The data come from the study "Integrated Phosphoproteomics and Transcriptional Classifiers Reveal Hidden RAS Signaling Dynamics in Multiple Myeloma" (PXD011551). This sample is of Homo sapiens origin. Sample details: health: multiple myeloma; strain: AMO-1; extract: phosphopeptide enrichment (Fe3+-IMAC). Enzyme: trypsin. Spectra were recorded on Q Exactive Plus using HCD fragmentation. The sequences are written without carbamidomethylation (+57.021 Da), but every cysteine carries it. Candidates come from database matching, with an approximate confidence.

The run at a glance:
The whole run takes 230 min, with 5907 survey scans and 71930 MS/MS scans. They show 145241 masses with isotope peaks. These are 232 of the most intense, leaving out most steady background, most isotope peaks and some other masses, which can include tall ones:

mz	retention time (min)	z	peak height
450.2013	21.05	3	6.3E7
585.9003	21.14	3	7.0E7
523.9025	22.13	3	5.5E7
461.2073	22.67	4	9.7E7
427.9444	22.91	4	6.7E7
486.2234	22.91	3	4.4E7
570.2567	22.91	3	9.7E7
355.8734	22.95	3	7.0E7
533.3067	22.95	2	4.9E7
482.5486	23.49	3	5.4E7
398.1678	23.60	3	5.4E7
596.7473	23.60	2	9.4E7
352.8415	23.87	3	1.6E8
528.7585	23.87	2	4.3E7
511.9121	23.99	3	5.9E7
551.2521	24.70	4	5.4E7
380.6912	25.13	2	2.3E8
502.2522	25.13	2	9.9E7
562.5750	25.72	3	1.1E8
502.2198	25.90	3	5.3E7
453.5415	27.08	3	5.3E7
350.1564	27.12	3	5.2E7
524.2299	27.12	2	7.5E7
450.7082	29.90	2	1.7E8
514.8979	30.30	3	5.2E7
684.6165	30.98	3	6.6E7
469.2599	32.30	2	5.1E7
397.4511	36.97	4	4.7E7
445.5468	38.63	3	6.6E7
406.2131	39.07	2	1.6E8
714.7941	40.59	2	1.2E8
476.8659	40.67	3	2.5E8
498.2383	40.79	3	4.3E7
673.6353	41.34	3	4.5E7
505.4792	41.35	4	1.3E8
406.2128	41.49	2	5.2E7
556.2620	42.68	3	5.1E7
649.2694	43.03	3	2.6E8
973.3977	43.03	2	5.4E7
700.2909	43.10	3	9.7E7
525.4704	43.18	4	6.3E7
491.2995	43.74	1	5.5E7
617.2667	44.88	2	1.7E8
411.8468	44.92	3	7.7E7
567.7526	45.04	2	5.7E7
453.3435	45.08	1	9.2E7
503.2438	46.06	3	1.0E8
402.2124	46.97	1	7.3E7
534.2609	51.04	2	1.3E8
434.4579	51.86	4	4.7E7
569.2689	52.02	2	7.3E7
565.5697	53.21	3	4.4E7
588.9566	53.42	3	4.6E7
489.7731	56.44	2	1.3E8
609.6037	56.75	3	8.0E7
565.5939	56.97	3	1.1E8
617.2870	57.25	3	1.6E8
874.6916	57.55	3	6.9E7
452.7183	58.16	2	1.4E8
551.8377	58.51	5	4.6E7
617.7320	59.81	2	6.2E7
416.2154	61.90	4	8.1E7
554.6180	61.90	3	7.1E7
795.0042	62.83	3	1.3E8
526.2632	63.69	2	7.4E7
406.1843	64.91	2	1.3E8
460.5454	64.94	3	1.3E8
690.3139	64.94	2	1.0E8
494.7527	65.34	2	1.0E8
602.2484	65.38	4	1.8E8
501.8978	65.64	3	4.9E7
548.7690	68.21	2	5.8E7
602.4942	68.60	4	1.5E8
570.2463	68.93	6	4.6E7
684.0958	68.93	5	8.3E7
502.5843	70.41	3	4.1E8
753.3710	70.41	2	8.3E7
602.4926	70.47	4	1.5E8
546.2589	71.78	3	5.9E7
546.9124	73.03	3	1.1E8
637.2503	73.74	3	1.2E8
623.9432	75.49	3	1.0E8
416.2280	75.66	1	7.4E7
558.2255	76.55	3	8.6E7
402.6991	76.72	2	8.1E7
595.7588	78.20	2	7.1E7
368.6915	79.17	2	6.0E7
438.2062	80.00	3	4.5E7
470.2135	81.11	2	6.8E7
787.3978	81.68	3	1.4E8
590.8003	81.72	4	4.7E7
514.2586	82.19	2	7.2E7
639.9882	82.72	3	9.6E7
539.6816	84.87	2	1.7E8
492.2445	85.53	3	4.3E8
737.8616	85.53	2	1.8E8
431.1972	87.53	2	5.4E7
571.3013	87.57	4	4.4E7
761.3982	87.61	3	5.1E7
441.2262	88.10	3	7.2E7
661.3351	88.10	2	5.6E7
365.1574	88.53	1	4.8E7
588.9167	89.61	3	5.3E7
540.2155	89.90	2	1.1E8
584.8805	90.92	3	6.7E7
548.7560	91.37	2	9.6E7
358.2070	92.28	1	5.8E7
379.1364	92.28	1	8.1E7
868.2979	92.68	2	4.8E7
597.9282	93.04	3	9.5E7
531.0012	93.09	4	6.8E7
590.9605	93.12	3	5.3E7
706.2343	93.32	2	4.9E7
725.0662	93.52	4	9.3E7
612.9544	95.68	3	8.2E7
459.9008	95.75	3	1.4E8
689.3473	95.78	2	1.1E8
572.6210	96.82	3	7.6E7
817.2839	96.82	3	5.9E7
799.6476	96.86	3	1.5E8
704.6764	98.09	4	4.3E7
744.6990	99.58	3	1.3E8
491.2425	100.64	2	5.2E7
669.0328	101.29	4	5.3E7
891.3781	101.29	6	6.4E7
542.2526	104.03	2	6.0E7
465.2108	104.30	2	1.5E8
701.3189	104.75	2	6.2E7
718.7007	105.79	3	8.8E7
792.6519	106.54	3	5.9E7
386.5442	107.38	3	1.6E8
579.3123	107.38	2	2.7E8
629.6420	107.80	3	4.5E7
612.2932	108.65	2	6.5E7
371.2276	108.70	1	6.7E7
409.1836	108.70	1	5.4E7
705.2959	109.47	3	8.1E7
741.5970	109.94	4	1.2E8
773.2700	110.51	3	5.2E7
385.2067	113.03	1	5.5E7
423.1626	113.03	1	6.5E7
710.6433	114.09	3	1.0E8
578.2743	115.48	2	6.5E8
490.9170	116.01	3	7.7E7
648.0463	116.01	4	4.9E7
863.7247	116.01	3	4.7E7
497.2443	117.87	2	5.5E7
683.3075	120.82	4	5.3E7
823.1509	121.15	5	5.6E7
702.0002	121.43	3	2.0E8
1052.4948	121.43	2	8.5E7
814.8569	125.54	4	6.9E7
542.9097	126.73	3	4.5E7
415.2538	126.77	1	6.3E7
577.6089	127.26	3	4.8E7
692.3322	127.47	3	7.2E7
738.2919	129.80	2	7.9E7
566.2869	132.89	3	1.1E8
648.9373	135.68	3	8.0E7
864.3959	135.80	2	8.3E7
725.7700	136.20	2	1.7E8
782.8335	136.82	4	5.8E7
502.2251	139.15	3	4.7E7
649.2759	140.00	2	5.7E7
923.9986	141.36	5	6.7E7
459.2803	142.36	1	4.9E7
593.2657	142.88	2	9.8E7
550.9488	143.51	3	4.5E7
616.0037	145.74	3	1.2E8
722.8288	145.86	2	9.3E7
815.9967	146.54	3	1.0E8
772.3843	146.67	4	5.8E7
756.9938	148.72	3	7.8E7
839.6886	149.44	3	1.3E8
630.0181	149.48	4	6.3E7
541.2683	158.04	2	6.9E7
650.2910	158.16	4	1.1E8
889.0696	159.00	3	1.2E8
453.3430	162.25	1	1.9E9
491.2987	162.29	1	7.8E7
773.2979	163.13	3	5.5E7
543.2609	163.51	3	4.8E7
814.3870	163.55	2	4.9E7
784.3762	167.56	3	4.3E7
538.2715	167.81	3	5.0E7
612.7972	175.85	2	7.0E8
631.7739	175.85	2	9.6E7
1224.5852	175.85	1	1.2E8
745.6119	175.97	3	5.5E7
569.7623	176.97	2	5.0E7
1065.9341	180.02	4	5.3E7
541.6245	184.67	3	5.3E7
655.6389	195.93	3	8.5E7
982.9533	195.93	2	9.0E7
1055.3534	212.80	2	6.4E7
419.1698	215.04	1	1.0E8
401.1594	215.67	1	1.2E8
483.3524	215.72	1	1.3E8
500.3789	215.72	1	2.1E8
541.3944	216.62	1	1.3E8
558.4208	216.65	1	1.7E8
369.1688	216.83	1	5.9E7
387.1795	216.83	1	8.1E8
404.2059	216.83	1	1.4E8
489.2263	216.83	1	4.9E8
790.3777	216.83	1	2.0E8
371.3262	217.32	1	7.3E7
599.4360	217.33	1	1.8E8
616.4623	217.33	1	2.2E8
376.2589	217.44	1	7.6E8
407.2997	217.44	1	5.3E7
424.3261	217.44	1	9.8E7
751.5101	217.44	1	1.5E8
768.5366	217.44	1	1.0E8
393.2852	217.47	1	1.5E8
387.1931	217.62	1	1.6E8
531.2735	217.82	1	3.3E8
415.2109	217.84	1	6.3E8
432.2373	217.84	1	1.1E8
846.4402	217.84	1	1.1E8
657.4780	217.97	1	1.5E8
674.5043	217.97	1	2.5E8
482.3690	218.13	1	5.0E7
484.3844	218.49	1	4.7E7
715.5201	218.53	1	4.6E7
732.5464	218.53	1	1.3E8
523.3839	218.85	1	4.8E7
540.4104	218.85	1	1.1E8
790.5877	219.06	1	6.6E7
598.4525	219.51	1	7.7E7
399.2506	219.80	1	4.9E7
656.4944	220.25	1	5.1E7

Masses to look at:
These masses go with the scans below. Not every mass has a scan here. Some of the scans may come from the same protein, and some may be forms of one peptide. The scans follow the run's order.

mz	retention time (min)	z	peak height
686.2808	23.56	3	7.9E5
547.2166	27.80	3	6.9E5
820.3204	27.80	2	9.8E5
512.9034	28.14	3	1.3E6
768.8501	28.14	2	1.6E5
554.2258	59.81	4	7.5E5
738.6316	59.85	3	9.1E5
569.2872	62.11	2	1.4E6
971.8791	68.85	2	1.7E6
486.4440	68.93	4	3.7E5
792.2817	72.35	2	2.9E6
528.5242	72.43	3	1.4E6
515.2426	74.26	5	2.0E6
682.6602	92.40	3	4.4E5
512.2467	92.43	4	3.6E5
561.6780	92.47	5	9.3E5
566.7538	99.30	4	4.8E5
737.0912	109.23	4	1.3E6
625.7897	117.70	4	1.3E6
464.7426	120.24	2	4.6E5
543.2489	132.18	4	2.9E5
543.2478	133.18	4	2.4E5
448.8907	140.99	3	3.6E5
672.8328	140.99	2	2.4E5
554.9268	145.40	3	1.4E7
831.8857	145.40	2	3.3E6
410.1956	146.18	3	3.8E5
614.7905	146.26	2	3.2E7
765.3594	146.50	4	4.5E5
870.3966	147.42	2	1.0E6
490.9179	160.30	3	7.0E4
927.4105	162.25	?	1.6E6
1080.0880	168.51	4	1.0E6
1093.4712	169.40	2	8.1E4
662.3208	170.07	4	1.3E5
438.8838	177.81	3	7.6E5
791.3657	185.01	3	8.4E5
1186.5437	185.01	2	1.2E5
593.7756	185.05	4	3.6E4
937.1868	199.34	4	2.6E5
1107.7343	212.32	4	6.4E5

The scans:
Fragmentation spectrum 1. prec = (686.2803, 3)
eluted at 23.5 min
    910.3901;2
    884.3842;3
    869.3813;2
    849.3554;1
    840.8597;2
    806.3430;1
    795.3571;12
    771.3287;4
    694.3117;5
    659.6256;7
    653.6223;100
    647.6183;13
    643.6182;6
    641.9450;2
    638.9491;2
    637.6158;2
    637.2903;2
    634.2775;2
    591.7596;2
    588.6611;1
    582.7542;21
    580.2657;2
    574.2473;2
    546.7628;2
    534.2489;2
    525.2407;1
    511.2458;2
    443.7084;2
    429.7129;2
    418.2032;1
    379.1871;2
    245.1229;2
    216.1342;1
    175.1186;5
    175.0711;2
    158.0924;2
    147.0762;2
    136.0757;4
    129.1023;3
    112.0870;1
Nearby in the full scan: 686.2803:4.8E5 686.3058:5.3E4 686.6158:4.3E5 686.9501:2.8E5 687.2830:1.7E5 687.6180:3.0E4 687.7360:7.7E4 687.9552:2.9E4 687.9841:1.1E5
Assigned peaks: 175.1186 (y1), 580.2657 (y6), 637.2903 (y7), 694.3117 (y8), 795.3571 (y9), 910.3901 (y10), 175.0711 (b2), 418.2032 (b4), 158.0924 (y1-NH3), 245.1229 (y2-NH3), 771.3287 (y16-H3PO4^2), 379.1871 (b8-H3PO4^2), 443.7084 (b9-H3PO4^2), 525.2407 (b10-H3PO4^2), 582.7542 (b11-H3PO4^2), 849.3554 (b18-H3PO4^2), 147.0762 (a2), 653.6223 (parent-H3PO4^3), 112.0870 (imm R-NH3), 136.0757 (imm Y)
ID: SSSRGGS[+79.9663]REYDTGGGSSSSR
Certainty: fairly high

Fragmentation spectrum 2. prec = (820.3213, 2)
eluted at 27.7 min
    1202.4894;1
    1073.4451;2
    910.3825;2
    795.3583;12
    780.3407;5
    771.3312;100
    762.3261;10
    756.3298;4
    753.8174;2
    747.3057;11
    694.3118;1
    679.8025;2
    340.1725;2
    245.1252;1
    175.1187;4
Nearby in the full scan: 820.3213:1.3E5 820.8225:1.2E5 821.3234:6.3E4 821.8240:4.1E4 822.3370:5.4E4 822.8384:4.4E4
Relative to scan 1, the neutral mass is about 417.19 Da lighter. Recurring here: scan 1's y1, y8, y9 and y10.
Assigned peaks: 175.1187 (y1), 694.3118 (y8), 795.3583 (y9), 910.3825 (y10), 1073.4451 (y11), 1202.4894 (y12), 679.8025 (y13^2), 245.1252 (y2-NH3), 340.1725 (b4-H3PO4), 747.3057 (b7-H3PO4), 771.3312 (parent-H3PO4^2)
ID: GGS[+79.9663]REYDTGGGSSSSR
Certainty: fairly high

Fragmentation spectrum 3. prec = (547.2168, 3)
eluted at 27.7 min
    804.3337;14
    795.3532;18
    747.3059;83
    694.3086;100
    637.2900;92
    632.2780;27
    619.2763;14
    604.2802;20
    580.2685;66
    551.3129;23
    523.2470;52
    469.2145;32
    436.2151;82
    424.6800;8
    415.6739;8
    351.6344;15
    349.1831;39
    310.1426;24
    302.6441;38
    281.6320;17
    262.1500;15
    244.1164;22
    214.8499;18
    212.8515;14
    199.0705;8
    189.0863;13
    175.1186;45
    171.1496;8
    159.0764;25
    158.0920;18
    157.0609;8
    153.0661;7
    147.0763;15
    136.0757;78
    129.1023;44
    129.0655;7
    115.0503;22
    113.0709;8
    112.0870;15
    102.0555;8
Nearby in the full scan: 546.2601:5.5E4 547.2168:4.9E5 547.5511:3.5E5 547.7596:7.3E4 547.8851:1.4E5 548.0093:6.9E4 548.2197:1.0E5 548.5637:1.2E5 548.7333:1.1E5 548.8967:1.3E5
Same neutral mass as scan 2, at another charge and at about the same time. Shared peaks include scan 2's y1, y8 and y9.
Assigned peaks: 175.1186 (y1), 262.1500 (y2), 349.1831 (y3), 436.2151 (y4), 523.2470 (y5), 580.2685 (y6), 637.2900 (y7), 694.3086 (y8), 795.3532 (y9), 115.0503 (b2), 158.0920 (y1-NH3), 281.6320 (y6-H2O^2), 619.2763 (y7-H2O), 310.1426 (y7-H2O^2), 469.2145 (b5-H3PO4), 632.2780 (b6-H3PO4), 747.3059 (b7-H3PO4), 424.6800 (b8-H3PO4^2), 159.0764 (int. TG), 102.0555 (imm E), 112.0870 (imm R-NH3), 136.0757 (imm Y)
ID: GGS[+79.9663]REYDTGGGSSSSR
Certainty: high

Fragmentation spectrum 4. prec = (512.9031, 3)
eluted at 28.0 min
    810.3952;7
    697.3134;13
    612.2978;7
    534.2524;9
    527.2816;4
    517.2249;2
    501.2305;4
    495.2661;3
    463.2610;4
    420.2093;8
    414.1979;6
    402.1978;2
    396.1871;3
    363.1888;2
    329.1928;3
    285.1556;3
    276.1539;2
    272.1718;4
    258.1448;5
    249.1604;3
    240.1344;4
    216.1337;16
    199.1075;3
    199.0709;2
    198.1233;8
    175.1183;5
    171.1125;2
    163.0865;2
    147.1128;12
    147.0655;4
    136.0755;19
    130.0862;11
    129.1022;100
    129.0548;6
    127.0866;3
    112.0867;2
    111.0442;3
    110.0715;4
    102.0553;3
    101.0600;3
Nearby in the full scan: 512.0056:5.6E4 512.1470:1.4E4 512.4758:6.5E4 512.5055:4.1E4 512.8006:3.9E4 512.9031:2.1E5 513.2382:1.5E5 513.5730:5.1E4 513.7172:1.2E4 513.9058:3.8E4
Assigned peaks: 147.1128 (y1), 276.1539 (y2), 363.1888 (y3), 420.2093 (y4), 534.2524 (y5), 697.3134 (y6), 810.3952 (y7), 216.1337 (b2), 129.1022 (y1-H2O), 130.0862 (y1-NH3), 258.1448 (y2-H2O), 402.1978 (y4-H2O), 517.2249 (y5-NH3), 612.2978 (y11-H3PO4^2), 198.1233 (b2-H2O), 199.1075 (b2-NH3), 285.1556 (b3-H3PO4), 414.1979 (b4-H3PO4), 501.2305 (b5-H3PO4), 102.0553 (imm E), 136.0755 (imm Y)
ID: SKS[+79.9663]ESKLYNGSEK
Certainty: medium
Close rivals: SKSES[+79.9663]KLYNGSEK (very low)

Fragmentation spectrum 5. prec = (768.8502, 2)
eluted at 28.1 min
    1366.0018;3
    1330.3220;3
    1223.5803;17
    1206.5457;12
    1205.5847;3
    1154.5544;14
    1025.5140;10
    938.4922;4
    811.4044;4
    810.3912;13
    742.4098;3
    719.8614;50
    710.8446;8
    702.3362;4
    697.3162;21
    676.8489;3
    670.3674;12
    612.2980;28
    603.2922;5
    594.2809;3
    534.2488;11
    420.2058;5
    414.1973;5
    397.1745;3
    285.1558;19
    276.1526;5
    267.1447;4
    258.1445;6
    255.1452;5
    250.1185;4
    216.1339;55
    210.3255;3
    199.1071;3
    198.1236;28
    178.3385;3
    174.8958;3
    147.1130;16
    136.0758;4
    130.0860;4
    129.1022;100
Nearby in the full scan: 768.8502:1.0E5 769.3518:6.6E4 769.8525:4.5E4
Assigned peaks: 147.1130 (y1), 276.1526 (y2), 420.2058 (y4), 534.2488 (y5), 697.3162 (y6), 810.3912 (y7), 938.4922 (y8), 1025.5140 (y9), 1154.5544 (y10), 216.1339 (b2), 129.1022 (y1-H2O), 130.0860 (y1-NH3), 258.1445 (y2-H2O), 1223.5803 (y11-H3PO4), 612.2980 (y11-H3PO4^2), 198.1236 (b2-H2O), 199.1071 (b2-NH3), 285.1558 (b3-H3PO4), 414.1973 (b4-H3PO4), 742.4098 (b7-H3PO4), 719.8614 (parent-H3PO4^2), 136.0758 (imm Y)
ID: SKS[+79.9663]ESKLYNGSEK
Certainty: high

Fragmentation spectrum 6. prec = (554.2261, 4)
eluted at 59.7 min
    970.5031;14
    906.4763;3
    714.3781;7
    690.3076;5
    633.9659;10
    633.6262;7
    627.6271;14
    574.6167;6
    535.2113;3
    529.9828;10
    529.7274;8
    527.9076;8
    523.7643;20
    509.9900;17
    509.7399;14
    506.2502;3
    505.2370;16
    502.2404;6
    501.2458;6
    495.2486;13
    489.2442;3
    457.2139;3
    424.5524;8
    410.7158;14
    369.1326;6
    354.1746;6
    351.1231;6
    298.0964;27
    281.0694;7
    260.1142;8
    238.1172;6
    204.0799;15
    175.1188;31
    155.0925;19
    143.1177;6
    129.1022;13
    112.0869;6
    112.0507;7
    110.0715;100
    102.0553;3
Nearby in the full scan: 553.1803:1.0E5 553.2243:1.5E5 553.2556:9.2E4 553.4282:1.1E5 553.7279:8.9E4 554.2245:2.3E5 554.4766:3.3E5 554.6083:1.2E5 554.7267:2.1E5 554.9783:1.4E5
Assigned peaks: 175.1188 (y1), 354.1746 (y6^2), 410.7158 (y7^2), 523.7643 (y9^2), 457.2139 (y11^3), 527.9076 (y13^3), 298.0964 (b2), 369.1326 (b3), 351.1231 (b3-H2O), 535.2113 (b5-H3PO4), 529.7274 (parent-H3PO4^4), 102.0553 (imm E), 110.0715 (imm H), 112.0869 (imm R-NH3), 529.9828 (parent-H3PO4^4 13C)
ID: HCAPS[+79.9663]PDRS[+79.9663]PELSSSRDR
Certainty: fairly high

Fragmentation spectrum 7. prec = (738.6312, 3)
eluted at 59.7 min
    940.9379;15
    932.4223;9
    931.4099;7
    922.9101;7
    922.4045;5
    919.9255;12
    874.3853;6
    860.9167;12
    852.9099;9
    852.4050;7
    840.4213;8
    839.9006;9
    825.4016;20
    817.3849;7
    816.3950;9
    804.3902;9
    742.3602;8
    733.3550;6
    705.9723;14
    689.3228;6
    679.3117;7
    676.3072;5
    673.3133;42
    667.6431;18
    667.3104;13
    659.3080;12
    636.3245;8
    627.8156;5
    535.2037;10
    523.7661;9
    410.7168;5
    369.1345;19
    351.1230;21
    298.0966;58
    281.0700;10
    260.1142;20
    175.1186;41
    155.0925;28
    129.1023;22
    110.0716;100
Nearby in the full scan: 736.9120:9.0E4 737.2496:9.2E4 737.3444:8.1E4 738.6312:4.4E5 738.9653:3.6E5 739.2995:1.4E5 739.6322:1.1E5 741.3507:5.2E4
Same neutral mass as scan 6, in a different charge state and at about the same time. Recurring here: scan 6's b2, b3, y1, y7^2 and y9^2.
Assigned peaks: 175.1186 (y1), 410.7168 (y7^2), 523.7661 (y9^2), 298.0966 (b2), 369.1345 (b3), 636.3245 (y11-H3PO4^2), 676.3072 (y11-H2O^2), 742.3602 (y13-H3PO4^2), 874.3853 (y15-H3PO4^2), 351.1230 (b3-H2O), 535.2037 (b5-H3PO4), 705.9723 (parent-H3PO4^3), 110.0716 (imm H)
ID: HCAPS[+79.9663]PDRS[+79.9663]PELSSSRDR
Certainty: fairly high

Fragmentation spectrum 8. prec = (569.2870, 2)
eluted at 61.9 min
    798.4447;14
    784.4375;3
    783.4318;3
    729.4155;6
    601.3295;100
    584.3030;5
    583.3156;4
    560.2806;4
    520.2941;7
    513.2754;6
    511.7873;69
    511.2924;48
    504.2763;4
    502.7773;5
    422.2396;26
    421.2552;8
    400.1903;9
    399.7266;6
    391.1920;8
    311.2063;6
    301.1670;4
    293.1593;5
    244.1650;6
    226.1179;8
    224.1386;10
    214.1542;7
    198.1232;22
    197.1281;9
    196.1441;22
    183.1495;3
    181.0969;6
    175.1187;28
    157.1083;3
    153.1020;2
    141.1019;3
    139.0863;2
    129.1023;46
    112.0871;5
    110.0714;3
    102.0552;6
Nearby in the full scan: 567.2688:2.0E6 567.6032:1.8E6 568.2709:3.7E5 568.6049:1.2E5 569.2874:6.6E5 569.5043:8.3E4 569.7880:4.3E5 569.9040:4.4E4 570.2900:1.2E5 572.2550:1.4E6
Assigned peaks: 175.1187 (y1), 391.1920 (y3), 504.2763 (y4), 601.3295 (y5), 301.1670 (y5^2), 729.4155 (y6), 157.1083 (y1-H2O), 583.3156 (y5-H2O), 584.3030 (y5-NH3), 798.4447 (y7-H3PO4), 399.7266 (y7-H3PO4^2), 224.1386 (b2-H2O), 214.1542 (a2), 520.2941 (parent-H3PO4^2), 560.2806 (parent-H2O^2), 102.0552 (imm E), 112.0871 (imm R-NH3)
ID: QLS[+79.9663]KPLSER
Certainty: high

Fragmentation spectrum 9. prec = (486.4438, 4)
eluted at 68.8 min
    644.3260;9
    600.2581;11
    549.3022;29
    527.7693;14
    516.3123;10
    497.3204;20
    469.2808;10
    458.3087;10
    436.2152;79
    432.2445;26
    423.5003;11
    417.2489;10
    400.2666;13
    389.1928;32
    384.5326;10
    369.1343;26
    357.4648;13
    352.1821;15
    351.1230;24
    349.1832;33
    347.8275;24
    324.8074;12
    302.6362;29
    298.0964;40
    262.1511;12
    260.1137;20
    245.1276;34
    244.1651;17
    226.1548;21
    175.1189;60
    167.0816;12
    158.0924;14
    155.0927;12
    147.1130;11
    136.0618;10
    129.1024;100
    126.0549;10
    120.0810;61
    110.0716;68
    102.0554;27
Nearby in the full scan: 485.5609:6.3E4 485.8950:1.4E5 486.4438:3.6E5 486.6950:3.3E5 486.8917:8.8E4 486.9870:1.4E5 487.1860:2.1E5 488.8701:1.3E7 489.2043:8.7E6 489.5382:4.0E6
Against scan 7, this peptide measures about 271.13 Da lighter. Recurring here: scan 7's b2, b3 and y1.
Assigned peaks: 175.1189 (y1), 262.1511 (y2), 349.1832 (y3), 436.2152 (y4), 549.3022 (y5), 298.0964 (b2), 369.1343 (b3), 158.0924 (y1-NH3), 245.1276 (y2-NH3), 351.1230 (b3-H2O), 102.0554 (imm E), 110.0716 (imm H)
ID: HCAPS[+79.9663]PDRS[+79.9663]PELSSSR
Certainty: fairly high

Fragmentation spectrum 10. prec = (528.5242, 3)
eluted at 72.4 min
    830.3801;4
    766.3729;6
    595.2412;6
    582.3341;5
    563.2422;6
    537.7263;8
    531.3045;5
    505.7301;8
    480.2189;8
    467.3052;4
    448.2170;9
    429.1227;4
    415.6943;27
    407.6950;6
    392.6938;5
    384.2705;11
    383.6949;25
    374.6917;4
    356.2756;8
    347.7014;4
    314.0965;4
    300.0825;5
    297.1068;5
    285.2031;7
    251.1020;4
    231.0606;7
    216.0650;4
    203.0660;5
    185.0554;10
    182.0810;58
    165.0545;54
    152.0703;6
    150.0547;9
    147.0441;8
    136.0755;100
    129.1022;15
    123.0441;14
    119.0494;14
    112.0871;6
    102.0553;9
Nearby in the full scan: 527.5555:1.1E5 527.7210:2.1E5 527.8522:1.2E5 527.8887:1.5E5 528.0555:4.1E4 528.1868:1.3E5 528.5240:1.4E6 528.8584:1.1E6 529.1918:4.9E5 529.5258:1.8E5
Assigned peaks: 182.0810 (y1), 297.1068 (y2), 285.2031 (b2), 384.2705 (b3), 531.3045 (b4), 467.3052 (b4-CH4SO), 582.3341 (b5-CH4SO), 830.3801 (b7-H3PO4), 415.6943 (b7-H3PO4^2), 480.2189 (b8-H3PO4^2), 537.7263 (b9-H3PO4^2), 595.2412 (b10-H3PO4^2), 356.2756 (a3), 203.0660 (int. DD-CO), 231.0606 (int. DD), 102.0553 (imm E), 112.0871 (imm R-NH3), 136.0755 (imm Y)
ID: RKVM[+15.9949]DS[+79.9663]DEDDDY
Certainty: high

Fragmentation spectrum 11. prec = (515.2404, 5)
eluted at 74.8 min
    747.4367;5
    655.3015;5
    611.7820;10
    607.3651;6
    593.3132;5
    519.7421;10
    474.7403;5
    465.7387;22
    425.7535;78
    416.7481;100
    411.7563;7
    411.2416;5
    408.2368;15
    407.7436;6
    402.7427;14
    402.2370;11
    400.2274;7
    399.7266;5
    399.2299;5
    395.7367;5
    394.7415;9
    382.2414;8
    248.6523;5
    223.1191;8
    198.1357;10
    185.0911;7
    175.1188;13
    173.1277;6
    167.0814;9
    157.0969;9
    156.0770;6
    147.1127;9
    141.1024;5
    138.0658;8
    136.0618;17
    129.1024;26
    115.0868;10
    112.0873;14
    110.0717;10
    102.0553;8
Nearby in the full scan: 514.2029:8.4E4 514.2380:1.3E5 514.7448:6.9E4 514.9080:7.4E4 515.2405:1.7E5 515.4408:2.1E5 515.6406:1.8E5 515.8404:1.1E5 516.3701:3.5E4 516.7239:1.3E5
Assigned peaks: 175.1188 (y1), 519.7421 (y8^2), 611.7820 (y10^2), 655.3015 (y11^2), 102.0553 (imm E), 110.0717 (imm H), 112.0873 (imm R-NH3)
ID: RAQSVS[+79.9663]LEGSAPSPSPMHSHHHR
Certainty: very low
Close rivals: RAQS[+79.9663]VSLEGSAPSPSPMHSHHHR (very low); RAQSVSLEGS[+79.9663]APSPSPMHSHHHR (very low)

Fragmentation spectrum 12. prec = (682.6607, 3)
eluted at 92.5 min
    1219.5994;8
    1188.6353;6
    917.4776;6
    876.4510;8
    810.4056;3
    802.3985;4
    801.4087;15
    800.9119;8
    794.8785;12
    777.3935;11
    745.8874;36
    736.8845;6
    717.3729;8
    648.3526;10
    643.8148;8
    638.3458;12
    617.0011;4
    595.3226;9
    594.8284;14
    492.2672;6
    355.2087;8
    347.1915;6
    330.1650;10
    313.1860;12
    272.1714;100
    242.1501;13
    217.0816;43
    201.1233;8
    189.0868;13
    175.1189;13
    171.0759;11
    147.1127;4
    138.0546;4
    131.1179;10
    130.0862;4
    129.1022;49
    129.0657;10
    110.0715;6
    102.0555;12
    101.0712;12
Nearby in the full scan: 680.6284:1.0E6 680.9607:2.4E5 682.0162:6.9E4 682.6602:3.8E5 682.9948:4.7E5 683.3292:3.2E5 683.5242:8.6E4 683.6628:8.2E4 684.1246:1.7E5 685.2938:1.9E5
Assigned peaks: 175.1189 (y1), 272.1714 (y2), 643.8148 (y11^2), 794.8785 (y15^2), 217.0816 (b2), 330.1650 (b3), 355.2087 (y3-H3PO4), 492.2672 (y4-H3PO4), 648.3526 (y6-H3PO4), 777.3935 (y7-H3PO4), 594.8284 (y11-H3PO4^2), 638.3458 (y12-H3PO4^2), 717.3729 (y14-H3PO4^2), 745.8874 (y15-H3PO4^2), 189.0868 (a2), 242.1501 (int. LQ), 313.1860 (int. PSK), 101.0712 (imm Q), 102.0555 (imm E), 110.0715 (imm H)
ID: TDLQGSASPSKVEGVHT[+79.9663]PR
Certainty: high

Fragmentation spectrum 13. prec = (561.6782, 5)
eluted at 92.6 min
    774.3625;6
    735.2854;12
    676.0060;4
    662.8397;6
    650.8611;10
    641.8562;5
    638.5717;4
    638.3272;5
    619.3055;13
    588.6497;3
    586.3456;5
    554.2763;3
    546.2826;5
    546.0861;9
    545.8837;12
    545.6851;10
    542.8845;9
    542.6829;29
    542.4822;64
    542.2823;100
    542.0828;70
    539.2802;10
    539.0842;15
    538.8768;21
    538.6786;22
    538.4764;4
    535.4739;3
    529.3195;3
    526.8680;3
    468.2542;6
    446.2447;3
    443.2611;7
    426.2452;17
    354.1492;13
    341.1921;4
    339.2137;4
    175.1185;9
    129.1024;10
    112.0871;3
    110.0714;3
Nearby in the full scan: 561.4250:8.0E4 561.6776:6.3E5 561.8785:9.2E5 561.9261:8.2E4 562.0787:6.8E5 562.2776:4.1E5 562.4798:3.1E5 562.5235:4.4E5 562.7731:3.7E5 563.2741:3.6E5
Assigned peaks: no assignments
ID: none found

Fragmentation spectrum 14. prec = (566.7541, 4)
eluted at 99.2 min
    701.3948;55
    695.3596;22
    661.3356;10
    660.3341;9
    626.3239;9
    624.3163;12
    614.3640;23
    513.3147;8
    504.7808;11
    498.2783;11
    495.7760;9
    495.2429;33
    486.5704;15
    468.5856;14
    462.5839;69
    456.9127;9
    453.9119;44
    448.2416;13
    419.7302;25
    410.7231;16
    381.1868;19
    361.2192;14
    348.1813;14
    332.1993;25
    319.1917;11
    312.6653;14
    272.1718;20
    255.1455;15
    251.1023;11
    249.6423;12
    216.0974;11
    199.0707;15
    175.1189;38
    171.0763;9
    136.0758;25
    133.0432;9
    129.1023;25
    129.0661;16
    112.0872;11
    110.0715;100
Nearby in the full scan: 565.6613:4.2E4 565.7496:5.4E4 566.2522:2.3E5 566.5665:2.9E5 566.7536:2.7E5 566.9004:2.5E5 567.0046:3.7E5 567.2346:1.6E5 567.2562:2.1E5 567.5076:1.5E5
Assigned peaks: 175.1189 (y1), 272.1718 (y2), 513.3147 (y4), 614.3640 (y5), 701.3948 (y6), 419.7302 (y7^2), 448.2416 (y8^2), 504.7808 (y9^2), 216.0974 (b2), 255.1455 (y2-NH3), 410.7231 (y7-H2O^2), 495.7760 (y9-H2O^2), 199.0707 (b2-NH3), 110.0715 (imm H), 112.0872 (imm R-NH3)
ID: TNSSDSERS[+79.9663]PDLGHSTQIPR
Certainty: very low
Close rivals: TNS[+79.9663]SDSERSPDLGHSTQIPR (very low); TNSS[+79.9663]DSERSPDLGHSTQIPR (very low); TNSSDS[+79.9663]ERSPDLGHSTQIPR (very low)

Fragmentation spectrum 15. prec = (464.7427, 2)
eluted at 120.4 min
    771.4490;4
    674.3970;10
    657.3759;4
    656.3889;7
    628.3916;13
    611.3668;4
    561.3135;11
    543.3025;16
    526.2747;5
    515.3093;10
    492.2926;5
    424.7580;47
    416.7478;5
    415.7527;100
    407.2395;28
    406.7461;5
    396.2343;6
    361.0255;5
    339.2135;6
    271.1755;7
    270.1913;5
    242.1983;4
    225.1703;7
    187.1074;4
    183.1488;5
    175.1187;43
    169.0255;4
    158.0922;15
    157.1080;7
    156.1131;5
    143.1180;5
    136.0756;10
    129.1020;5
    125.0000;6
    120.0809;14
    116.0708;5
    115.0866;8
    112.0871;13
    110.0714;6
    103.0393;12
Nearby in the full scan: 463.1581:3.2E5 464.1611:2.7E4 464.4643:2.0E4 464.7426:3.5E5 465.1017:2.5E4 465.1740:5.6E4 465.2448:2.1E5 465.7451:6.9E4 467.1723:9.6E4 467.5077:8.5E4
Assigned peaks: 175.1187 (y1), 492.2926 (y4), 270.1913 (b2), 157.1080 (y1-H2O), 158.0922 (y1-NH3), 271.1755 (y2-NH3), 561.3135 (y5-H3PO4), 674.3970 (y6-H3PO4), 339.2135 (b3-H3PO4), 396.2343 (b4-H3PO4), 543.3025 (b5-H3PO4), 656.3889 (b6-H3PO4), 242.1983 (a2), 415.7527 (parent-H3PO4^2), 112.0871 (imm R-NH3), 120.0809 (imm F)
ID: RLS[+79.9663]GFLR
Certainty: high

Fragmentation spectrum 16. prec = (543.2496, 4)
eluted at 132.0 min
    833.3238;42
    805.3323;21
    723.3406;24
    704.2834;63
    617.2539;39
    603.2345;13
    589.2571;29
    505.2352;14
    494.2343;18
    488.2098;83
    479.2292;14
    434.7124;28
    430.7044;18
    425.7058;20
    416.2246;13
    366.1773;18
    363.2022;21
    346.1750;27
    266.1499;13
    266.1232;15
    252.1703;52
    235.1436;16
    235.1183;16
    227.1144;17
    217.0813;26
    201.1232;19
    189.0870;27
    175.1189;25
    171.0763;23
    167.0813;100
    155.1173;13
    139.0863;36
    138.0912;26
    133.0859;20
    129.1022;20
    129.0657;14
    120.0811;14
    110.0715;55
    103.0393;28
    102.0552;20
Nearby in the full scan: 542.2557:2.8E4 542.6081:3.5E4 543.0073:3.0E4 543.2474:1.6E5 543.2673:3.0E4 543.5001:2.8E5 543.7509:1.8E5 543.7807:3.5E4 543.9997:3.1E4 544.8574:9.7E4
Assigned peaks: 175.1189 (y1), 723.3406 (y6), 430.7044 (y7^2), 479.2292 (y8^2), 366.1773 (b3), 494.2343 (b4), 201.1232 (a2), 102.0552 (imm E), 110.0715 (imm H), 120.0811 (imm F)
ID: DLHQPSLS[+79.9663]PASPHSQGFER
Certainty: low
Close rivals: DLHQPSLSPAS[+79.9663]PHSQGFER (very low); DLHQPS[+79.9663]LSPASPHSQGFER (very low)

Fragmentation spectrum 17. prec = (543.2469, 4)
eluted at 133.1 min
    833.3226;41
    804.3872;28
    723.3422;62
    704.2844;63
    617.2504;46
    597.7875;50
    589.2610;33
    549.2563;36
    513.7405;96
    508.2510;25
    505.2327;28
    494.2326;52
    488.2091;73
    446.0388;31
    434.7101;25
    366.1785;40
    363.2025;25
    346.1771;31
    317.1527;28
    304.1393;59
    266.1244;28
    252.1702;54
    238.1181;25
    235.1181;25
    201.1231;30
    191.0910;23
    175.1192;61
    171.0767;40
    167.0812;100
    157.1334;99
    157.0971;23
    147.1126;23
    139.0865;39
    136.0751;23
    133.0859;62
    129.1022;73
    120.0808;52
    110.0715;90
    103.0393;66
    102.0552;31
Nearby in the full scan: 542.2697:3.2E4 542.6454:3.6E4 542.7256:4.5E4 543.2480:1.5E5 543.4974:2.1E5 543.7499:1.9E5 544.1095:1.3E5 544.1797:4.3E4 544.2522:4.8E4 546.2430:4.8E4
Assigned peaks: 175.1192 (y1), 508.2510 (y4), 723.3422 (y6), 366.1785 (b3), 494.2326 (b4), 513.7405 (y9-H3PO4^2), 549.2563 (y10-H3PO4^2), 597.7875 (y11-H3PO4^2), 201.1231 (a2), 102.0552 (imm E), 110.0715 (imm H), 120.0808 (imm F)
ID: DLHQPSLSPAS[+79.9663]PHSQGFER
Certainty: fairly high

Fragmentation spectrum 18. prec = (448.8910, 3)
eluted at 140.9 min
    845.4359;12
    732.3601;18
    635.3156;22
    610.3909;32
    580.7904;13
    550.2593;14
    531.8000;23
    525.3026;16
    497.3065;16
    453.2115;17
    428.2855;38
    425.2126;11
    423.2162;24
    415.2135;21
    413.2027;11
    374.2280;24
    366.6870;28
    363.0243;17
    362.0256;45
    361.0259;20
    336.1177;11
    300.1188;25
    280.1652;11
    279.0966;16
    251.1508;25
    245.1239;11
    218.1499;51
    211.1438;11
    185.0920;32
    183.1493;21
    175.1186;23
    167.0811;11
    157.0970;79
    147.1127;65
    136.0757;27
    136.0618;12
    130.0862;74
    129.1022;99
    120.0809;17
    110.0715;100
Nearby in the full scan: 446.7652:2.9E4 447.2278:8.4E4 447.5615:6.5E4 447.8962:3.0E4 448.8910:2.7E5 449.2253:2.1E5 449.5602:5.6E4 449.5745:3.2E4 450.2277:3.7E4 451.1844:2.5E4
Assigned peaks: 147.1127 (y1), 218.1499 (y2), 428.2855 (y4), 845.4359 (y7), 423.2162 (y7^2), 580.7904 (y10^2), 185.0920 (b2), 129.1022 (y1-H2O), 130.0862 (y1-NH3), 497.3065 (y5-H3PO4), 610.3909 (y6-H3PO4), 374.2280 (y7-H3PO4^2), 531.8000 (y10-H3PO4^2), 167.0811 (b2-H2O), 732.3601 (b7-H2O), 366.6870 (b7-H2O^2), 157.0970 (a2), 183.1493 (int. PL-CO), 211.1438 (int. PL), 251.1508 (int. LH), 300.1188 (int. PSD), 413.2027 (int. PSDL), 453.2115 (int. SDLH), 550.2593 (int. PSDLH), 110.0715 (imm H)
ID: SPSDLHIS[+79.9663]PLAK
Certainty: high

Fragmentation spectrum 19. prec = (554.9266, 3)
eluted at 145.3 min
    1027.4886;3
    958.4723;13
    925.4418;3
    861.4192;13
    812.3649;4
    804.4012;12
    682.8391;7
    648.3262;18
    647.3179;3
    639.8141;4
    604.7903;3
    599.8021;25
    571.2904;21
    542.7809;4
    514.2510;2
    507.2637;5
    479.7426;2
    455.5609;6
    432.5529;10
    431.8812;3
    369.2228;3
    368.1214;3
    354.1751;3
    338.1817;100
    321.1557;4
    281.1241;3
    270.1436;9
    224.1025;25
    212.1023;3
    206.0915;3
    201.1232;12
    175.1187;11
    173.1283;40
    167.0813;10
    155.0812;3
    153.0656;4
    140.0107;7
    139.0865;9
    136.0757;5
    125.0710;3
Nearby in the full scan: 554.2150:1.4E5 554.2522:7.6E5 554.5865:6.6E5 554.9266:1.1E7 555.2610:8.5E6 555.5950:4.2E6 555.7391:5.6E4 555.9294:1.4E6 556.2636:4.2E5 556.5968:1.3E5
Assigned peaks: 175.1187 (y1), 338.1817 (y2), 507.2637 (y8^2), 542.7809 (y9^2), 571.2904 (y10^2), 599.8021 (y11^2), 648.3262 (y12^2), 432.5529 (y12^3), 201.1232 (b2), 368.1214 (b3), 321.1557 (y2-NH3), 812.3649 (y6-NH3), 639.8141 (y12-NH3^2), 682.8391 (y13-H3PO4^2), 270.1436 (b3-H3PO4), 173.1283 (a2), 155.0812 (int. PG), 212.1023 (int. PGG), 354.1751 (int. PGGAA), 136.0757 (imm Y)
ID: SLS[+79.9663]PGGAALGYRDYR
Certainty: high

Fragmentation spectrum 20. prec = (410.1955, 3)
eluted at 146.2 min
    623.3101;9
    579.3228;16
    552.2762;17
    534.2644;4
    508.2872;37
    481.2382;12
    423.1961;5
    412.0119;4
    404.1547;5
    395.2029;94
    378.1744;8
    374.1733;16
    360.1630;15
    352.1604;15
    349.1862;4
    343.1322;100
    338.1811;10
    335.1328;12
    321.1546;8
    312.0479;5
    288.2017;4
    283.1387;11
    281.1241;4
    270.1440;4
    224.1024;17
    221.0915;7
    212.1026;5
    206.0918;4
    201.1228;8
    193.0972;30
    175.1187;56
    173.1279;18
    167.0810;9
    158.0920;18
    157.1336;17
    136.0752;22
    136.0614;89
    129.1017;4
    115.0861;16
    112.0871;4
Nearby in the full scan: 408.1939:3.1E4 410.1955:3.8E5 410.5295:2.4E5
Relative to scan 19, the neutral mass is about 434.19 Da lighter. The peaks in common include scan 19's b2, y1 and y2.
Assigned peaks: 175.1187 (y1), 338.1811 (y2), 395.2029 (y3), 508.2872 (y4), 579.3228 (y5), 201.1228 (b2), 158.0920 (y1-NH3), 321.1546 (y2-NH3), 378.1744 (y3-NH3), 270.1440 (b3-H3PO4), 481.2382 (b6-H3PO4), 552.2762 (b7-H3PO4), 623.3101 (b8-H3PO4), 173.1279 (a2), 193.0972 (int. GY-CO), 212.1026 (int. PGG), 221.0915 (int. GY), 283.1387 (int. PGGA), 112.0871 (imm R-NH3), 136.0752 (imm Y)
ID: SLS[+79.9663]PGGAALGYR
Certainty: fairly high

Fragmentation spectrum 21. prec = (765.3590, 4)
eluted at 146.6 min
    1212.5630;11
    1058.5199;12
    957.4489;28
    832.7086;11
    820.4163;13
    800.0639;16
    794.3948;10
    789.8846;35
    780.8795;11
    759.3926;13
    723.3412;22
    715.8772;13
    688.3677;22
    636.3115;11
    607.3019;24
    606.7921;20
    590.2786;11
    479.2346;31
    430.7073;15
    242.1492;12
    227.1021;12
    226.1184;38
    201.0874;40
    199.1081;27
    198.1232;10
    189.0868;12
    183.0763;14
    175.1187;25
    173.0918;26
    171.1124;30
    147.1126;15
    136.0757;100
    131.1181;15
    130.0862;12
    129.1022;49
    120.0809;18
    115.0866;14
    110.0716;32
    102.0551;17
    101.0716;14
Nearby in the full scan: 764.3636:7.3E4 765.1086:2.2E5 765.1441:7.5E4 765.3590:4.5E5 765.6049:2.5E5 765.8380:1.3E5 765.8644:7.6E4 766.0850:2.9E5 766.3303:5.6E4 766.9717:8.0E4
Assigned peaks: 175.1187 (y1), 226.1184 (y3^2), 636.3115 (y5), 723.3412 (y6), 430.7073 (y7^2), 957.4489 (y8), 479.2346 (y8^2), 1212.5630 (y11), 606.7921 (y11^2), 201.0874 (b2), 789.8846 (y15-H3PO4^2), 183.0763 (b2-H2O), 102.0551 (a1), 173.0918 (a2), 171.1124 (int. PT-CO), 199.1081 (int. PT), 101.0716 (imm Q), 110.0716 (imm H), 120.0809 (imm F), 136.0757 (imm Y)
ID: EAYPTPTKDLHQPSLS[+79.9663]PASPHSQGFER picked at isotope +1
Certainty: medium
Close rivals: EAYPTPTKDLHQPS[+79.9663]LSPASPHSQGFER picked at isotope +1 (very low)

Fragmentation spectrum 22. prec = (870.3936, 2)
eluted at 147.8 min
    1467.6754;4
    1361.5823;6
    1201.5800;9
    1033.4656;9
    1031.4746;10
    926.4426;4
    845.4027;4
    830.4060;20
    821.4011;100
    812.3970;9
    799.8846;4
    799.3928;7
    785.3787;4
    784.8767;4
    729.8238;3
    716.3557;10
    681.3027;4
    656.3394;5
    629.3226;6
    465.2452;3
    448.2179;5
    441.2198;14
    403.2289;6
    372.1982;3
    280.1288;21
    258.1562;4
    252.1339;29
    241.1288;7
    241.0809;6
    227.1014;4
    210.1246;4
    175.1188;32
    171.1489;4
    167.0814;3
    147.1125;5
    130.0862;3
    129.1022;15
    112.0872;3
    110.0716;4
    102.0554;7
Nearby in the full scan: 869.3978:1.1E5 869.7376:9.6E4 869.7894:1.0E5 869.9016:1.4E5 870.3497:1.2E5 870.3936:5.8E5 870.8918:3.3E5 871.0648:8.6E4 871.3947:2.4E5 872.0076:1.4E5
Assigned peaks: 175.1188 (y1), 403.2289 (y3), 629.3226 (y5), 716.3557 (y6), 845.4027 (y7), 1031.4746 (y8), 1201.5800 (y10), 258.1562 (b2), 372.1982 (b3), 241.1288 (b2-NH3), 441.2198 (b4-H3PO4), 926.4426 (b8-H3PO4), 1467.6754 (b13-H3PO4), 821.4011 (parent-H3PO4^2), 227.1014 (int. PE), 102.0554 (imm E), 112.0872 (imm R-NH3)
ID: TRNS[+79.9663]GIWESPELDR
Certainty: high

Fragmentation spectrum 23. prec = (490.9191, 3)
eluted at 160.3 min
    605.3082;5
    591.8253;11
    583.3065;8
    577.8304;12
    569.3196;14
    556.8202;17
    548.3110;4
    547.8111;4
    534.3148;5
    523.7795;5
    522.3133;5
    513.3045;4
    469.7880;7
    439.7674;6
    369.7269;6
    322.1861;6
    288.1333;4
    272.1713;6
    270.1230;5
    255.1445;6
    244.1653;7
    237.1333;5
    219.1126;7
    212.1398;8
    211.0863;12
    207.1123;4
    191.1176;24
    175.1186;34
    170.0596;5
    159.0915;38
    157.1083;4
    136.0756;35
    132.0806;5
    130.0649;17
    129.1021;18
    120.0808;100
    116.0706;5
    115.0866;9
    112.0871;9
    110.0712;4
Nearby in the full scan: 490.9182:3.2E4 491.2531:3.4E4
Assigned peaks: 175.1186 (y1), 369.7269 (y6^2), 583.3065 (y9^2), 219.1126 (b2), 157.1083 (y1-H2O), 534.3148 (y9-H3PO4^2), 577.8304 (y10-H3PO4^2), 288.1333 (b3-H2O), 191.1176 (a2), 112.0871 (imm R-NH3), 120.0808 (imm F)
ID: AFSFS[+79.9663]LPRPGRR
Certainty: low
Close rivals: AFS[+79.9663]FSLPRPGRR (very low)

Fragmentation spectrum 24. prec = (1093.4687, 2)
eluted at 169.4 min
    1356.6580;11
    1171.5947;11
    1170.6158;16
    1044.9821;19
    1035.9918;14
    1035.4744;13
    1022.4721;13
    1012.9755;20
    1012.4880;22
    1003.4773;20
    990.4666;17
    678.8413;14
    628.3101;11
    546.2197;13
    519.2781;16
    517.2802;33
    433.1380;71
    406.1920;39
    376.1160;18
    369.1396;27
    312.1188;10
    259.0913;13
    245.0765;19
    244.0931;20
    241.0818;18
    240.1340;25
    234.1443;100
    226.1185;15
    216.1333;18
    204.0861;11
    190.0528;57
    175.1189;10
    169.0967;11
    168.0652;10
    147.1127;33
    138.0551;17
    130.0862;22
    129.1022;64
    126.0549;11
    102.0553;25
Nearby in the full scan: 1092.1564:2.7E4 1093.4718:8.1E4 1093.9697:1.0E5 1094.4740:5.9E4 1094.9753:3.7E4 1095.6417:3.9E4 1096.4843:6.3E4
Assigned peaks: 147.1127 (y1), 234.1443 (y2), 406.1920 (y4), 519.2781 (y5), 190.0528 (b1), 376.1160 (b3), 433.1380 (b4), 546.2197 (b5), 129.1022 (y1-H2O), 130.0862 (y1-NH3), 216.1333 (y2-H2O), 1170.6158 (y11-H3PO4), 678.8413 (y13-H3PO4^2), 312.1188 (b3-CH4SO), 369.1396 (b4-CH4SO), 244.0931 (int. EGG), 102.0553 (imm E)
ID: [+42.0106]-M[+15.9949]EGGLADGEPDRTS[+79.9663]LLGDSK
Certainty: medium
Close rivals: [+42.0106]-M[+15.9949]EGGLADGEPDRT[+79.9663]SLLGDSK (very low)

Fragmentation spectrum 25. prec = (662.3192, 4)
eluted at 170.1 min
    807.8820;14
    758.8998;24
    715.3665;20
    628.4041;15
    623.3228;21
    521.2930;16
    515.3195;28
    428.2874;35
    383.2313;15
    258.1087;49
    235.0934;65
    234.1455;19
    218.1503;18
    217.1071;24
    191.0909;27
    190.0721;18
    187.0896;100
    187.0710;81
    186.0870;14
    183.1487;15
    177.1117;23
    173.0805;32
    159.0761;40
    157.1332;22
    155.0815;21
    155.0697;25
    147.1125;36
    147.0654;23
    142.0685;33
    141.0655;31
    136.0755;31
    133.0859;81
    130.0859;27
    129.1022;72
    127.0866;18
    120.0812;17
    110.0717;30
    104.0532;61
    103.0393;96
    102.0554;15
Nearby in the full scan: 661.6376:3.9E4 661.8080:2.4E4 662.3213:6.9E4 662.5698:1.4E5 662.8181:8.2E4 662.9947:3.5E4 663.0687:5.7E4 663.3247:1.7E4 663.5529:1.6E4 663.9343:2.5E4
Assigned peaks: 147.1125 (y1), 218.1503 (y2), 428.2874 (y4), 515.3195 (y5), 628.4041 (y6), 383.2313 (y7^2), 129.1022 (y1-H2O), 130.0859 (y1-NH3), 235.0934 (a2), 186.0870 (int. GGA), 102.0554 (imm E), 104.0532 (imm M), 110.0717 (imm H)
ID: MMGGAGPGSSLEARS[+79.9663]PSDLHISPLAK
Certainty: very low
Close rivals: MMGGAGPGSS[+79.9663]LEARSPSDLHISPLAK (very low); MMGGAGPGS[+79.9663]SLEARSPSDLHISPLAK (very low); MMGGAGPGSSLEARSPS[+79.9663]DLHISPLAK (very low)

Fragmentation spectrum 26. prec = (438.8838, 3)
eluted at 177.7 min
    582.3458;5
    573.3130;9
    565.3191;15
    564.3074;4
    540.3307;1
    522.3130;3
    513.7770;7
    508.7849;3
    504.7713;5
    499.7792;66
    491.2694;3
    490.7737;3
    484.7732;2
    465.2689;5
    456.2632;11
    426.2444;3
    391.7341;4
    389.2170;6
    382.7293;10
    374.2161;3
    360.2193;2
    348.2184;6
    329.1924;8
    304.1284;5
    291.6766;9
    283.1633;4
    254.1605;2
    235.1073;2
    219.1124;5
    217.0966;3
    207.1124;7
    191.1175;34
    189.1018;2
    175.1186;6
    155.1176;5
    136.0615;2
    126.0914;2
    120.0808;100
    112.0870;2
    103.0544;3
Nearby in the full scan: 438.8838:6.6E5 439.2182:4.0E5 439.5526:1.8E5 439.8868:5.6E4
Assigned peaks: 175.1186 (y1), 329.1924 (y3), 582.3458 (y5), 291.6766 (y5^2), 348.2184 (y6^2), 391.7341 (y7^2), 465.2689 (y8^2), 219.1124 (b2), 565.3191 (y5-NH3), 283.1633 (y5-NH3^2), 382.7293 (y7-H2O^2), 456.2632 (y8-H2O^2), 499.7792 (y9-H3PO4^2), 573.3130 (y10-H3PO4^2), 191.1175 (a2), 207.1124 (int. FS-CO), 217.0966 (int. FS-H2O), 235.1073 (int. FS), 254.1605 (int. PR), 112.0870 (imm R-NH3), 120.0808 (imm F)
ID: AFS[+79.9663]FSLPRPGR
Certainty: low
Close rivals: AFSFS[+79.9663]LPRPGR (very low)

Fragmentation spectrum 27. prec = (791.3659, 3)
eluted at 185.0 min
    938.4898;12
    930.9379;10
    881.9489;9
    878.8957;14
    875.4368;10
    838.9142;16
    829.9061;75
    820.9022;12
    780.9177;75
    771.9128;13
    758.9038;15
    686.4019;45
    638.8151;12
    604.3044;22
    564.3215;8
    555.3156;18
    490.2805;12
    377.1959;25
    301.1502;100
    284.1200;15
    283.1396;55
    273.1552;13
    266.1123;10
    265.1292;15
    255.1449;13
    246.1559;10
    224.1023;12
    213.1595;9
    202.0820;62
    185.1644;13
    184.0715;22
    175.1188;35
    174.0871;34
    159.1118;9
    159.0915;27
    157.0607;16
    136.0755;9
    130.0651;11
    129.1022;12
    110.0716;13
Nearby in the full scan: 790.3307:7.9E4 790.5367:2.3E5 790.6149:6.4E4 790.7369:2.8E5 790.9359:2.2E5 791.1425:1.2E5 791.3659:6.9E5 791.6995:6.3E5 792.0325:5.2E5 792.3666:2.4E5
Assigned peaks: 175.1188 (y1), 246.1559 (y2), 377.1959 (y3), 490.2805 (y4), 686.4019 (y6), 604.3044 (y10^2), 878.8957 (y15^2), 202.0820 (b2), 301.1502 (b3), 555.3156 (y10-H3PO4^2), 638.8151 (y11-H3PO4^2), 829.9061 (y15-H3PO4^2), 930.9379 (y17-H3PO4^2), 184.0715 (b2-H2O), 283.1396 (b3-H2O), 174.0871 (a2), 273.1552 (a3), 185.1644 (int. VL-CO), 213.1595 (int. VL)
ID: NSVLSDPGLDS[+79.9663]PRTS[+79.9663]PVIMAR
Certainty: fairly high
Close rivals: NSVLSDPGLDS[+79.9663]PRT[+79.9663]SPVIMAR (very low)

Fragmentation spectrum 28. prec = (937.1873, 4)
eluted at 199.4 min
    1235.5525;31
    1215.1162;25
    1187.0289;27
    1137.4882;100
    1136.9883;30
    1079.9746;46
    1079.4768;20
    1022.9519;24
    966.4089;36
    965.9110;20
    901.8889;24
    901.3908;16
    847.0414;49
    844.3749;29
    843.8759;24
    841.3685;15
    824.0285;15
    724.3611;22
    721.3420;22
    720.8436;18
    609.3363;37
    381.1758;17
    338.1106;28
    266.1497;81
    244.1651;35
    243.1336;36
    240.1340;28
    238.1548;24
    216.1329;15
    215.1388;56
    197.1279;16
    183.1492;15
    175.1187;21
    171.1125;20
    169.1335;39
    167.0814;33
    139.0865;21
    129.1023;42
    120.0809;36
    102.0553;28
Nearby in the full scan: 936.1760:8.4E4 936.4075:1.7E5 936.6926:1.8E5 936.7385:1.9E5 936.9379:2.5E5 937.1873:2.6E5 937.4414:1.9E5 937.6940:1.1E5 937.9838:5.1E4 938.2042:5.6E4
Assigned peaks: 244.1651 (y2), 243.1336 (b2), 129.1023 (y1-H2O), 721.3420 (y12-H2O^2), 1215.1162 (y21-H3PO4^2), 841.3685 (b8-NH3), 215.1388 (a2), 102.0553 (imm E), 120.0809 (imm F)
ID: IEDSGENLETEPLESQDRELLDTSFEDLS[+79.9663]KPK picked at isotope +2
Certainty: very low
Close rivals: IEDSGENLETEPLESQDRELLDTS[+79.9663]FEDLSKPK picked at isotope +2 (very low); IEDSGENLETEPLES[+79.9663]QDRELLDTSFEDLSKPK picked at isotope +2 (very low)

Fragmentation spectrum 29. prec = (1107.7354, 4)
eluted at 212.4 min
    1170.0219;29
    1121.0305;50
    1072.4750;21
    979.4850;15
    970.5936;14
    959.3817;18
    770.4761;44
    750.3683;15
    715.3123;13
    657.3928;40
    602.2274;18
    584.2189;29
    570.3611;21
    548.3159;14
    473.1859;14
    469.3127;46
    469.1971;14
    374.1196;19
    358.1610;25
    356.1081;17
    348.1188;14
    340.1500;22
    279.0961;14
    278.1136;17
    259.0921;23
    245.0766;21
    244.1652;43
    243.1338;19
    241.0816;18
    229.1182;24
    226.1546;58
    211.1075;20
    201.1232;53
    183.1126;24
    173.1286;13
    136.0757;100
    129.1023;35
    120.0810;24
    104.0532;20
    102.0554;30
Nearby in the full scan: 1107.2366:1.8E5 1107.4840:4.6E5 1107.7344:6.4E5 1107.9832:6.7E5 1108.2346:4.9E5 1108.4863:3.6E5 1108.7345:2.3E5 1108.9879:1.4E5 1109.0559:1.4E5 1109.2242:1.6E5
Assigned peaks: 244.1652 (y2), 469.3127 (y4), 570.3611 (y5), 657.3928 (y6), 770.4761 (y7), 970.5936 (y9), 1170.0219 (y21^2), 229.1182 (b2), 358.1610 (b3), 602.2274 (b5), 715.3123 (b6), 959.3817 (b8), 1072.4750 (b9), 129.1023 (y1-H2O), 226.1546 (y2-H2O), 1121.0305 (y21-H3PO4^2), 211.1075 (b2-H2O), 340.1500 (b3-H2O), 469.1971 (b4-H2O), 584.2189 (b5-H2O), 102.0554 (a1), 201.1232 (a2), 241.0816 (int. EE-H2O), 243.1338 (int. EL), 245.0766 (int. ED), 259.0921 (int. EE), 278.1136 (int. YN), 279.0961 (int. YD), 356.1081 (int. EED-H2O), 374.1196 (int. EED), 473.1859 (int. VEED), 104.0532 (imm M), 136.0757 (imm Y)
ID: EVEEDLDELYDSLEMYNPSDS[+79.9663]GPEMEETESILSTPKPK picked at isotope +2
Certainty: low
Close rivals: EVEEDLDELYDSLEMYNPS[+79.9663]DSGPEMEETESILSTPKPK picked at isotope +2 (very low); EVEEDLDELYDSLEMYNPSDSGPEMEET[+79.9663]ESILSTPKPK picked at isotope +2 (very low)

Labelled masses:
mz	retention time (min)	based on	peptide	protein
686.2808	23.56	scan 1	SSSRGGS[+79.9663]REYDTGGGSSSSR	RBM15
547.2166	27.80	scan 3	GGS[+79.9663]REYDTGGGSSSSR	RBM15
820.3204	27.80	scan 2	GGS[+79.9663]REYDTGGGSSSSR	RBM15
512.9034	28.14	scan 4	SKS[+79.9663]ESKLYNGSEK (site uncertain)	OSBPL8
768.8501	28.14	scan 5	SKS[+79.9663]ESKLYNGSEK	OSBPL8
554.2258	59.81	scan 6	HCAPS[+79.9663]PDRS[+79.9663]PELSSSRDR	RBM15
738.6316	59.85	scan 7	HCAPS[+79.9663]PDRS[+79.9663]PELSSSRDR	RBM15
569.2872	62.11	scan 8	QLS[+79.9663]KPLSER	PACS1
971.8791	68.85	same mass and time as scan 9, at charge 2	HCAPS[+79.9663]PDRS[+79.9663]PELSSSR	RBM15
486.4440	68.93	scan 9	HCAPS[+79.9663]PDRS[+79.9663]PELSSSR	RBM15
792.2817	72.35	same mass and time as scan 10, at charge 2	RKVM[+15.9949]DS[+79.9663]DEDDDY	PDCD5
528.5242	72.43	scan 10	RKVM[+15.9949]DS[+79.9663]DEDDDY	PDCD5
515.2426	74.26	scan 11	RAQSVS[+79.9663]LEGSAPSPSPMHSHHHR (only a guess)	RASGRP2, if the peptide is right
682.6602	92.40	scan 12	TDLQGSASPSKVEGVHT[+79.9663]PR	PACS1
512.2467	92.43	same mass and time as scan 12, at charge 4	TDLQGSASPSKVEGVHT[+79.9663]PR	PACS1
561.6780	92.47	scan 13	no label	-
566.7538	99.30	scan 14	TNSSDSERS[+79.9663]PDLGHSTQIPR (site uncertain)	PACS1
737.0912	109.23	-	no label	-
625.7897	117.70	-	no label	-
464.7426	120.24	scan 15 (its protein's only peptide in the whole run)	RLS[+79.9663]GFLR	RIOX2 (rests on one peptide)
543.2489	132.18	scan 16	DLHQPSLS[+79.9663]PASPHSQGFER (site uncertain)	OSBPL8
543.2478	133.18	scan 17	DLHQPSLSPAS[+79.9663]PHSQGFER	OSBPL8
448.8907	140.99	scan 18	SPSDLHIS[+79.9663]PLAK	WIZ
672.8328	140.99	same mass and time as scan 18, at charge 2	SPSDLHIS[+79.9663]PLAK	WIZ
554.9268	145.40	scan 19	SLS[+79.9663]PGGAALGYRDYR	RBM15
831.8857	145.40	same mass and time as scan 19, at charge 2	SLS[+79.9663]PGGAALGYRDYR	RBM15
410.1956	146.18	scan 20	SLS[+79.9663]PGGAALGYR	RBM15
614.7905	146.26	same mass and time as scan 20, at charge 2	SLS[+79.9663]PGGAALGYR	RBM15
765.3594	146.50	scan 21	EAYPTPTKDLHQPSLS[+79.9663]PASPHSQGFER picked at isotope +1 (site uncertain)	OSBPL8
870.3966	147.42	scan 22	TRNS[+79.9663]GIWESPELDR	ARHGEF11
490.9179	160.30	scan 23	AFSFS[+79.9663]LPRPGRR (uncertain)	RASGRP2, if the peptide is right
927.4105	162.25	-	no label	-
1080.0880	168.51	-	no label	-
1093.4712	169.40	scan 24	[+42.0106]-M[+15.9949]EGGLADGEPDRTS[+79.9663]LLGDSK (site uncertain)	OSBPL8
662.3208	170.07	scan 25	MMGGAGPGSSLEARS[+79.9663]PSDLHISPLAK (only a guess)	WIZ, if the peptide is right
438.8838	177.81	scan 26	AFS[+79.9663]FSLPRPGR (site uncertain)	RASGRP2
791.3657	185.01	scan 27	NSVLSDPGLDS[+79.9663]PRTS[+79.9663]PVIMAR (site uncertain)	ARHGEF11
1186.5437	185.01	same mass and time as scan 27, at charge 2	NSVLSDPGLDS[+79.9663]PRTS[+79.9663]PVIMAR (site uncertain)	ARHGEF11
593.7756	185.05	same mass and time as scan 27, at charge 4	NSVLSDPGLDS[+79.9663]PRTS[+79.9663]PVIMAR (site uncertain)	ARHGEF11
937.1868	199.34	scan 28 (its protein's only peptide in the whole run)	IEDSGENLETEPLESQDRELLDTSFEDLS[+79.9663]KPK picked at isotope +2 (only a guess)	RPP38, if the peptide is right (rests on one peptide)
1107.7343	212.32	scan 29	EVEEDLDELYDSLEMYNPSDS[+79.9663]GPEMEETESILSTPKPK picked at isotope +2 (site uncertain)	PACS1

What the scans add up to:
- Scans 1, 2, 3, 6, 7, 9, 19 and 20: 6 peptides of RNA-binding protein 15 (RBM15, Q96T37). These scans cover residues 103-122, 292-306 and 666-683 of its 977 residues.
- Scans 4, 5, 16, 17, 21 and 24: 4 peptides of Oxysterol-binding protein-related protein 8 (OSBPL8, Q9BZF1). These scans cover residues 1-20, 50-76 and 95-107 of its 889 residues.
- Scans 8, 12, 14 and 29: 4 peptides of Phosphofurin acidic cluster sorting protein 1 (PACS1, Q6VY07). These scans cover residues 361-398, 488-506 and 517-545 of its 963 residues.
- Scans 22 and 27: 2 peptides of Rho guanine nucleotide exchange factor 11 (ARHGEF11, O15085). These scans cover residues 241-261 and 1292-1305 of its 1522 residues.